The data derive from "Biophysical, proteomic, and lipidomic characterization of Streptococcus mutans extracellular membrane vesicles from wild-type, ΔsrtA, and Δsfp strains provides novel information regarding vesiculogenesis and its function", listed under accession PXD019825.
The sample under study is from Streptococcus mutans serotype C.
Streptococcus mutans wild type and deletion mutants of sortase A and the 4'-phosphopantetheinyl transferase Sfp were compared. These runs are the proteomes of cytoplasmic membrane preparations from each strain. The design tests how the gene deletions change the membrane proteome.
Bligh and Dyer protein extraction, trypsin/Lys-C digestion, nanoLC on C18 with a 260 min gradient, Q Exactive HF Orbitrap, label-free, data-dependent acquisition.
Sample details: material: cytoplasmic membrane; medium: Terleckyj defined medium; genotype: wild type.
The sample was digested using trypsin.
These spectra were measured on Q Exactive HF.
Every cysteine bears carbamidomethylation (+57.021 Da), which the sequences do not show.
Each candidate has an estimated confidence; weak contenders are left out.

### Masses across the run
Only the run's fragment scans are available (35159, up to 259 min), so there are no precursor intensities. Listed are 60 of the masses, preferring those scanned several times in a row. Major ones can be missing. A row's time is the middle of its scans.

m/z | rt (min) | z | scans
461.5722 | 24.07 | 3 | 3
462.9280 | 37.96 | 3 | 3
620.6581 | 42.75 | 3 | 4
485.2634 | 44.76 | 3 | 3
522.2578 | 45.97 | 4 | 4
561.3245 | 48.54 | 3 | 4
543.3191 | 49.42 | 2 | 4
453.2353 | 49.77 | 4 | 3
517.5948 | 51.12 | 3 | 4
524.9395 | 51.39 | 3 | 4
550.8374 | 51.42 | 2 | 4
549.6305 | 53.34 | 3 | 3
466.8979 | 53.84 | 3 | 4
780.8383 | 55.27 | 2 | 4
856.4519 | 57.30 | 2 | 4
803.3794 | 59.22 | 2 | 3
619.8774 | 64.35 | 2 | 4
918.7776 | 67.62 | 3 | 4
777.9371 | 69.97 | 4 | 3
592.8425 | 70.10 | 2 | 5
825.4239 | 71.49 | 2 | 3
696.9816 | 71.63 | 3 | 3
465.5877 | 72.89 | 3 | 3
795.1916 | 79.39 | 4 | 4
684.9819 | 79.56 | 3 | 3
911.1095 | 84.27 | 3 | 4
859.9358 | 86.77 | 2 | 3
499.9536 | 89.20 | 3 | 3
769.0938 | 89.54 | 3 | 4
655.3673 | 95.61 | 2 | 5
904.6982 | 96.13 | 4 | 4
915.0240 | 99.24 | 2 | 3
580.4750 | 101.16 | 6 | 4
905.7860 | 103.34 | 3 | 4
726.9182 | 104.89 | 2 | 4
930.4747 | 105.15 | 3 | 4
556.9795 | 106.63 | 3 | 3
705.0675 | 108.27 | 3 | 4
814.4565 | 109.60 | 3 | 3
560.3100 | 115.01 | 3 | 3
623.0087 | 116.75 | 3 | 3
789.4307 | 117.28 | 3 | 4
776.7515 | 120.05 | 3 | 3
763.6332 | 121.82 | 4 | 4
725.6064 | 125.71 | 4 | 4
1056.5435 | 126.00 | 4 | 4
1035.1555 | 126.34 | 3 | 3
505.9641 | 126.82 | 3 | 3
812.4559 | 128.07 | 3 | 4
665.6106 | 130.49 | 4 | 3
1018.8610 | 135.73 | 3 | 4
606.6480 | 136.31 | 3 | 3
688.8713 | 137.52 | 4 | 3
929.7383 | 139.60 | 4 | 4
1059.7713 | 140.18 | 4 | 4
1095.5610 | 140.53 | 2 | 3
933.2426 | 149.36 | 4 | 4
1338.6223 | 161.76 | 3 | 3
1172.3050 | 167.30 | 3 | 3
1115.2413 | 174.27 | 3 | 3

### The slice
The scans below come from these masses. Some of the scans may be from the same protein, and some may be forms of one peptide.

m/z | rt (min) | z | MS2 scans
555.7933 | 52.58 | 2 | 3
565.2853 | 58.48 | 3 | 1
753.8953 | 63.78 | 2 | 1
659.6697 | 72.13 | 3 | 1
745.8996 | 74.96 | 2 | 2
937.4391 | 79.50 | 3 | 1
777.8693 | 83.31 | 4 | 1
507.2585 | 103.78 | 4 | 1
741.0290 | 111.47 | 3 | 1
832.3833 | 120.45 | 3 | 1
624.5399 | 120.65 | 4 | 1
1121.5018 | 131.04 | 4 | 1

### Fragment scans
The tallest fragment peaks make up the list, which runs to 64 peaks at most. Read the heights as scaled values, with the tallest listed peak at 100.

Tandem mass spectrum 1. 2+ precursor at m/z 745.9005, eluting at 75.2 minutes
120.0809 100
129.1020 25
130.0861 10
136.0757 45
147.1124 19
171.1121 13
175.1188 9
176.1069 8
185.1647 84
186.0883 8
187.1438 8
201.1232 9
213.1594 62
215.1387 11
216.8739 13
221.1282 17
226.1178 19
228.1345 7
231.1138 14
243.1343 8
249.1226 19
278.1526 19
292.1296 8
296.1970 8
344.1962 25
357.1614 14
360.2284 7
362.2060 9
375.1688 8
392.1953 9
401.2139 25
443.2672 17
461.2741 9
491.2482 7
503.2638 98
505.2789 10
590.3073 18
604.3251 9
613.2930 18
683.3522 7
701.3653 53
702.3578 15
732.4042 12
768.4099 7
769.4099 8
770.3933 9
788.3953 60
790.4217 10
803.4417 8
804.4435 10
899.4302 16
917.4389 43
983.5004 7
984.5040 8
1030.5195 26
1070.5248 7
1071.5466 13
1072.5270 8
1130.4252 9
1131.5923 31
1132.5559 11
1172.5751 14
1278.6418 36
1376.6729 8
Peak annotations:
- 120.08: imm(F)
- 503.26: y4
- 185.16: a2
- 213.16: b2
- 788.40: y7
- 701.37: y6
- 917.44: y8
- 1278.64: y11
- 1030.52: y9
- 129.10: y1-H2O
- 344.20: IFT-H2O internal
- 147.11: y1
- 278.15: y2
- 226.12: PQ internal
- 249.12: FT internal
- 443.27: b4-H2O
- 221.13: FT-CO internal
- 899.43: y8-H2O
- 231.11: FT-H2O internal
- 357.16: PQM internal
- 215.14: TL internal
- 130.09: y1-NH3
- 461.27: b4
- 770.39: y7-H2O
- 362.21: IFT internal
- 187.14: TL-CO internal
- 243.13: LE internal
- 683.35: y6-H2O
- 491.25: FTLE internal
- 360.23: b3
Candidates, best first:
1. VIFTLESPTPQMK | 0.99
Source protein: Oligopeptide ABC transporter, substrate-binding protein OppA (oppA, Q8DW25)

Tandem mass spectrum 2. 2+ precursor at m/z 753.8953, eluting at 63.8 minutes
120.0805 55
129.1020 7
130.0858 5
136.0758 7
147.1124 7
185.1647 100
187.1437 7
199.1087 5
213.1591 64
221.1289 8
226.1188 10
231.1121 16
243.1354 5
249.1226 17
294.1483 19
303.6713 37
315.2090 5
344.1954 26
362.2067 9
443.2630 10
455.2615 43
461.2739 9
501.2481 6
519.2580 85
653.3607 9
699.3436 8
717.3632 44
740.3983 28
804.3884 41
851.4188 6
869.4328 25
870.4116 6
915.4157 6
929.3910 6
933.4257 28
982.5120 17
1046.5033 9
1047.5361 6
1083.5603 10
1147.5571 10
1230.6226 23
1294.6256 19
Compared with scan 1, this peptide measures about 15.99 Da heavier. Recurring here: that scan's b2, b4 and y1. Shifted by that mass: scan 1's y2 to 294.15, y4 to 519.26, y6 to 717.36, y7 to 804.39, y8 to 933.43.
Peak annotations:
- 185.16: a2
- 519.26: y4
- 213.16: b2
- 120.08: imm(F)
- 717.36: y6
- 455.26: y4-CH4SO
- 804.39: y7
- 933.43: y8
- 344.20: IFT-H2O internal
- 869.43: y8-CH4SO
- 294.15: y2
- 1294.63: y11
- 249.12: FT internal
- 982.51: y9-CH4SO
- 231.11: FT-H2O internal
- 443.26: b4-H2O
- 1083.56: y10-CH4SO
- 1147.56: y10
- 226.12: PQ internal
- 1046.50: y9
- 362.21: IFT internal
- 461.27: b4
- 653.36: y6-CH4SO
- 221.13: FT-CO internal
- 699.34: y6-H2O
- 129.10: y1-H2O
- 147.11: y1
- 501.25: y4-H2O
- 915.42: y8-H2O
- 199.11: PT internal
- 130.09: y1-NH3
Candidates, best first:
1. VIFTLESPTPQM[Oxidation]K | 0.99
Source protein: Oligopeptide ABC transporter, substrate-binding protein OppA (oppA, Q8DW25)

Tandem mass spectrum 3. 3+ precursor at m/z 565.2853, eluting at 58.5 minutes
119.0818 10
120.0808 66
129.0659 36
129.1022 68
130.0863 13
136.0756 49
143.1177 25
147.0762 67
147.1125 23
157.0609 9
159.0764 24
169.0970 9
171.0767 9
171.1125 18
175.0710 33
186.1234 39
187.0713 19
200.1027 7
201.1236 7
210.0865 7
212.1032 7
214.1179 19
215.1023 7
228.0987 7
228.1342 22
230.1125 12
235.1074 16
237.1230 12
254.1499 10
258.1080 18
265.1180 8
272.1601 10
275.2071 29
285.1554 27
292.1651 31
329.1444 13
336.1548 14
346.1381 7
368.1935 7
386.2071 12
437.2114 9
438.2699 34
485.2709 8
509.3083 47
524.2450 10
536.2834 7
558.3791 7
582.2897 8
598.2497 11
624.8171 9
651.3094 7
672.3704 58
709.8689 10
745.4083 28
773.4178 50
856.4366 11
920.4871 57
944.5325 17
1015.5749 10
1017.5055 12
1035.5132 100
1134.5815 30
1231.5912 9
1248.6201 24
Peak annotations:
- 1035.51: y8
- 129.10: y1-H2O
- 147.08: a2
- 120.08: imm(F)
- 672.37: y5
- 920.49: y7
- 773.42: y6
- 136.08: imm(Y)
- 509.31: y4
- 186.12: NV-CO internal
- 438.27: y3
- 175.07: b2
- 292.17: YK internal
- 1134.58: y9
- 275.21: y2
- 285.16: GLN internal
- 143.12: GL-CO internal
- 1248.62: y10
- 159.08: TG internal
- 147.11: y1
- 228.13: LN internal
- 214.12: NV internal
- 171.11: GL internal
- 258.11: b3-H2O
- 235.11: YA internal
- 336.15: TYA internal
- 329.14: NVD internal
- 130.09: y1-NH3
- 1017.51: y8-H2O
- 237.12: TY-CO internal
- 254.15: TGL-H2O internal
- 709.87: y12++
- 272.16: TGL internal
- 157.06: b2-H2O
- 624.82: y10++
- 1231.59: y10-NH3
- 265.12: TY internal
- 215.10: VD internal
Candidates, best first:
1. SSTGLNVDFTYAYKK | 0.99
Source protein: Oligopeptide ABC transporter, substrate-binding protein OppA (oppA, Q8DW25)

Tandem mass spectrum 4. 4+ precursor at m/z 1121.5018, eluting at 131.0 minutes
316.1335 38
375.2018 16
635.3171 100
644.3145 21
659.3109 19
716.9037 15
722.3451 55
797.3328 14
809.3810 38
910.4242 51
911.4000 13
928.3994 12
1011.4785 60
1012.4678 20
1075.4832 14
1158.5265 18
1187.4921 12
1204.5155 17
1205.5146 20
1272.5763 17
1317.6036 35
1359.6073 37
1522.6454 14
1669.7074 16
Peak annotations:
- 635.32: y6
- 1011.48: y10
- 722.35: y7
- 910.42: y9
- 809.38: y8
- 1359.61: y13
- 1158.53: y11
- 1272.58: y12
- 375.20: y4
Candidates, best first:
1. IQDTQN[Deamidated]QNFEIVMSLWGGDYPEGSTFYSNFTTSSPYNGGK at M+2 | 0.15
2. IQDTQNQN[Deamidated]FEIVMSLWGGDYPEGSTFYSNFTTSSPYNGGK at M+2 | 0.15
3. IQDTQNQNFEIVMSLWGGDYPEGSTFYSNFTTSSPYNGGK at M+3 | 0.10
Source protein: Oligopeptide ABC transporter, substrate-binding protein OppA (oppA, Q8DW25), if the peptide is right

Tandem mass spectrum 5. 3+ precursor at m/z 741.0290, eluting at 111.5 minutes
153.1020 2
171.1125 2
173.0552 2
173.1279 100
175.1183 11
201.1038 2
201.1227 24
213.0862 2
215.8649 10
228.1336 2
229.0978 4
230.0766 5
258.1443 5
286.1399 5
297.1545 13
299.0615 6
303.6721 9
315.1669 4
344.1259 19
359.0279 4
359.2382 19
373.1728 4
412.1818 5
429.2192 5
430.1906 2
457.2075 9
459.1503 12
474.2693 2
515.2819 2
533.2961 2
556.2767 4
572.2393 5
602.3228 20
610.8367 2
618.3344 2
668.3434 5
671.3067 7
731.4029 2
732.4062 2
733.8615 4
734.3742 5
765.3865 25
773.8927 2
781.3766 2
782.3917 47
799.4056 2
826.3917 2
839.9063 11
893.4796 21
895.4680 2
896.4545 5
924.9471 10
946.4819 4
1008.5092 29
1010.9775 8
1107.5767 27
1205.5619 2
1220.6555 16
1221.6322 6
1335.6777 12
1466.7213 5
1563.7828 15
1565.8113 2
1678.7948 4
Peak annotations:
- 839.91: y14++
- 412.18: b4-H2O
- 896.45: y15++
- 1678.79: y14
- 173.06: b2
- 1205.56: y10-H2O
- 430.19: b4
Candidates, best first:
1. DGKEIILNDDDLKDLDFDK | 0.35
Source protein: MutB (mutB, Q9RPL8), if the peptide is right

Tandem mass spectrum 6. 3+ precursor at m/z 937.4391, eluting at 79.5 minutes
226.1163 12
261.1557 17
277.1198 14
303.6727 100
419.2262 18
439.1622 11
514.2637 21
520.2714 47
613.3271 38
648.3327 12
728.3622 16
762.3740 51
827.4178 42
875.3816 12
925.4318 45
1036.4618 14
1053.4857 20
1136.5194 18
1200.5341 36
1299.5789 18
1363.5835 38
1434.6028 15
Peak annotations:
- 762.37: y7
- 520.27: y5
- 925.43: y8
- 827.42: b8
- 1363.58: y11
- 613.33: b6
- 1200.53: y10
- 514.26: b5
- 1053.49: y9
- 419.23: y4
- 261.16: y2
- 728.36: b7
- 277.12: FE internal
- 1036.46: y9-NH3
- 648.33: y6
- 439.16: YM[Oxidation]Q internal
Candidates, best first:
1. GNKDVVDVFEATTAYM[Oxidation]QYNQTGTNK | 0.99
Source protein: Oligopeptide ABC transporter, substrate-binding protein OppA (oppA, Q8DW25)

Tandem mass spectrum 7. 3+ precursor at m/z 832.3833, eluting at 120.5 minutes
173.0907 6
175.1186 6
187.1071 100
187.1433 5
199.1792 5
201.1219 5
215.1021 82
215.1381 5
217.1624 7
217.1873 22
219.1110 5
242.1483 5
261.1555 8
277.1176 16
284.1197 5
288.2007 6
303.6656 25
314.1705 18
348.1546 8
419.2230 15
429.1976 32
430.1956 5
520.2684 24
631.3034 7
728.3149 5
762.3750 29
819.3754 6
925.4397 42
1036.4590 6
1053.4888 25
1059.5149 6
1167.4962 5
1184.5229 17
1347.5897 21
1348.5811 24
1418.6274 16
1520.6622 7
Compared with scan 6, the neutral mass is about 315.17 Da lighter. The peaks in common include scan 6's y2, y4, y5, y7, y8 and y9.
Peak annotations:
- 187.11: a2
- 215.10: b2
- 925.44: y8
- 429.20: b4
- 762.38: y7
- 1053.49: y9
- 520.27: y5
- 1347.59: y11
- 314.17: b3
- 1184.52: y10
- 1418.63: y12
- 277.12: FE internal
- 419.22: y4
- 348.15: FEA internal
- 261.16: y2
- 631.30: y6-NH3
- 1036.46: y9-NH3
- 1059.51: b10-H2O
- 173.09: y3-NH3++
- 1167.50: y10-NH3
Candidates, best first:
1. DVVDVFEATTAYMQYNQTGTNK | 0.99
Source protein: Oligopeptide ABC transporter, substrate-binding protein OppA (oppA, Q8DW25)

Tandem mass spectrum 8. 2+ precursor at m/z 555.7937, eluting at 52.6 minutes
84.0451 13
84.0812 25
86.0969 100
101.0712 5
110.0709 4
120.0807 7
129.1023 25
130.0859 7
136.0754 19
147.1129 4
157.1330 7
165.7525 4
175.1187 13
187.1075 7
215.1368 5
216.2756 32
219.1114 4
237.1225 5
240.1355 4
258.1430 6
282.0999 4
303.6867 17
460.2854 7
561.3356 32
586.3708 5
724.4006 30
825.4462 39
Peak annotations:
- 86.10: imm(L/I)
- 825.45: y7
- 561.34: y5
- 724.40: y6
- 136.08: imm(Y)
- 175.12: y1
- 460.29: y4
- 258.14: a3
- 215.14: LT internal
Candidates, best first:
1. DGLTYTATLR | 0.99
Source protein: Oligopeptide ABC transporter, substrate-binding protein OppA (oppA, Q8DW25)

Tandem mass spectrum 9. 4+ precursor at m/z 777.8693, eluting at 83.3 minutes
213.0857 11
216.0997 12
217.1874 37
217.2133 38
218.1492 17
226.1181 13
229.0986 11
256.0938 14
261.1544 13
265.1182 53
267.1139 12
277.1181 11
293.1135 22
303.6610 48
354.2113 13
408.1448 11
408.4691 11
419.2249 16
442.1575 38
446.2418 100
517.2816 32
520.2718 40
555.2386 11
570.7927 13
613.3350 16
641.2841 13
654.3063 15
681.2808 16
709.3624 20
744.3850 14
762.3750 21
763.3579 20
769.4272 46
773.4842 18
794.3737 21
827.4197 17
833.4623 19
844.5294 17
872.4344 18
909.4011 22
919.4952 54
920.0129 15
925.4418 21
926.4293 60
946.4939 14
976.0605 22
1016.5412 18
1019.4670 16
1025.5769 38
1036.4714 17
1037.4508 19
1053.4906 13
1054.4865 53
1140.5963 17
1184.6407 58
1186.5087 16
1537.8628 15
Against scan 7, this peptide measures about 613.32 Da heavier. Shared peaks include scan 7's y2, y4 and y5.
Peak annotations:
- 926.43: y8
- 1054.49: y9
- 520.27: y5
- 909.40: y8-NH3
- 763.36: y7
- 1037.45: y9-NH3
- 872.43: b17-NH3++
- 1140.60: b11
- 1036.47: y9-H2O
- 613.34: b6
- 1019.47: b19-NH3++
- 419.22: y4
- 744.39: b14++
- 261.15: y2
- 570.79: b11++
Candidates, best first:
1. ANKGNKDVVDVFEATTAYMQYNQ[Deamidated]TGTNK | 0.55
2. ANKGNKDVVDVFEATTAYMQYN[Deamidated]QTGTNK | 0.30
Source protein: Oligopeptide ABC transporter, substrate-binding protein OppA (oppA, Q8DW25)

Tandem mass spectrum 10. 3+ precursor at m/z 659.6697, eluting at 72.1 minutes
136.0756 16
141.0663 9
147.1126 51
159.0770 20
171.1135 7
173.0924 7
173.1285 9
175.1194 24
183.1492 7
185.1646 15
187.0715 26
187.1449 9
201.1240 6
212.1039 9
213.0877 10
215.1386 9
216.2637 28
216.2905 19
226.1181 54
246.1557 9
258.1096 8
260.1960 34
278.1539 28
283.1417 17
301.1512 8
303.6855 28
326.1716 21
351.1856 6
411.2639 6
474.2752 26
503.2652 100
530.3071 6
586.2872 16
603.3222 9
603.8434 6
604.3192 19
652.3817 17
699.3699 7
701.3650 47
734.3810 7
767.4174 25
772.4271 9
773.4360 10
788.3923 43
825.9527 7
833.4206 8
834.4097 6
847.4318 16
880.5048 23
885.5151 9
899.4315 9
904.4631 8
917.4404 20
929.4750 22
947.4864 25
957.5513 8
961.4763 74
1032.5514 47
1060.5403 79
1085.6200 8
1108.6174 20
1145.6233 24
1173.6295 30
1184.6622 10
Relative to scan 1, this peptide measures about 486.20 Da heavier. The peaks in common include scan 1's y1, y2, y4, y6, y7 and y8. Moved by the same mass: scan 1's b2 to 699.37 (b7 here), b4 to 947.49 (b9 here).
Peak annotations:
- 503.27: y4
- 147.11: y1
- 701.37: y6
- 788.39: y7
- 278.15: y2
- 187.07: b2
- 947.49: b9
- 929.48: b9-H2O
- 917.44: y8
- 159.08: a2
- 604.32: y5
- 586.29: b6
- 899.43: y8-H2O
- 301.15: GN[Deamidated]K internal
- 699.37: b7
- 351.19: y6++
Candidates, best first:
1. ADGN[Deamidated]KVIFTLESPTPQMK | 0.95
Source protein: Oligopeptide ABC transporter, substrate-binding protein OppA (oppA, Q8DW25)

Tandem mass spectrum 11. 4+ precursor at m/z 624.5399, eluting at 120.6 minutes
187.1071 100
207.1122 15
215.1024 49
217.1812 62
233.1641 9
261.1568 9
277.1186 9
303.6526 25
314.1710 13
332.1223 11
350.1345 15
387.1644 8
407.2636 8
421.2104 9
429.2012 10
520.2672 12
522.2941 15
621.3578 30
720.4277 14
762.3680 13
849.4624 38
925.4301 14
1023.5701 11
Same neutral mass as scan 7, in a different charge state and at about the same time. The peaks in common include scan 7's b2, b3, b4, y2, y5, y7 and y8.
Peak annotations:
- 187.11: a2
- 215.10: b2
- 925.43: y8
- 314.17: b3
- 762.37: y7
- 520.27: y5
- 429.20: b4
- 261.16: y2
- 277.12: FE internal
Candidates, best first:
1. DVVDVFEATTAYMQYNQTGTNK | 0.90
Source protein: Oligopeptide ABC transporter, substrate-binding protein OppA (oppA, Q8DW25)
Probable co-eluting peptide: FSDVAGAEEEKQELIEVVDFLK (4+), giving b3 350.13, y3 407.26, y4 522.29, y5 621.36, y6 720.43

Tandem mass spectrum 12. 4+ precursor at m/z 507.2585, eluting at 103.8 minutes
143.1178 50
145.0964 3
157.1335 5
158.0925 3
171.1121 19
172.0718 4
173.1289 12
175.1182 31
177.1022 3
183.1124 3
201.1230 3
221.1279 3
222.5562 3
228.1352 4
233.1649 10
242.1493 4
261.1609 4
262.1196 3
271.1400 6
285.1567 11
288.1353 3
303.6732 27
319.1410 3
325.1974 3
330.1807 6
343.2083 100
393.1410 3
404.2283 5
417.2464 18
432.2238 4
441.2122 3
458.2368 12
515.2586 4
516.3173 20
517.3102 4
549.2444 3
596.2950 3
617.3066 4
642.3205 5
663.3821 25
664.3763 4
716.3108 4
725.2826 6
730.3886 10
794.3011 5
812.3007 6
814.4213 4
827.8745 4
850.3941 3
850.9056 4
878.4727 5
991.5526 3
Peak annotations: none made
Candidates, best first: no confident match
Part of the spectrum fits: FINGVLSQFVLER (3+), giving y1 175.12, b2 261.16, y3 417.25, b4 432.22, y4 516.32, y5 663.38, y7 878.47, y8 991.55

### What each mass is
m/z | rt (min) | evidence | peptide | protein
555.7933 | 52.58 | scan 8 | DGLTYTATLR | oppA
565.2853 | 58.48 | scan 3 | SSTGLNVDFTYAYKK | oppA
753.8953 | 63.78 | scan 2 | VIFTLESPTPQM[Oxidation]K | oppA
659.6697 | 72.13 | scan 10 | ADGN[Deamidated]KVIFTLESPTPQMK | oppA
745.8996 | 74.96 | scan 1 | VIFTLESPTPQMK | oppA
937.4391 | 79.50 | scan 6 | GNKDVVDVFEATTAYM[Oxidation]QYNQTGTNK | oppA
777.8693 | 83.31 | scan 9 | ANKGNKDVVDVFEATTAYMQYNQ[Deamidated]TGTNK (site uncertain) | oppA
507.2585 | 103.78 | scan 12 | not assigned | -
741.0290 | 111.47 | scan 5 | DGKEIILNDDDLKDLDFDK (only a guess) | mutB, if the peptide is right
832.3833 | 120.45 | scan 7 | DVVDVFEATTAYMQYNQTGTNK | oppA
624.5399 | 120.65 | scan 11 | DVVDVFEATTAYMQYNQTGTNK | oppA
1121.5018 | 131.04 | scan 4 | IQDTQN[Deamidated]QNFEIVMSLWGGDYPEGSTFYSNFTTSSPYNGGK at M+2 (only a guess) | oppA, if the peptide is right

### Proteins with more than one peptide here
- Scans 1, 2, 3, 6, 7, 8, 9, 10 and 11: 7 peptides of Oligopeptide ABC transporter, substrate-binding protein OppA (oppA, Q8DW25). These scans cover residues 94-103, 165-182, 283-310 and 535-549 of its 549 residues. Scan 4 may belong here too.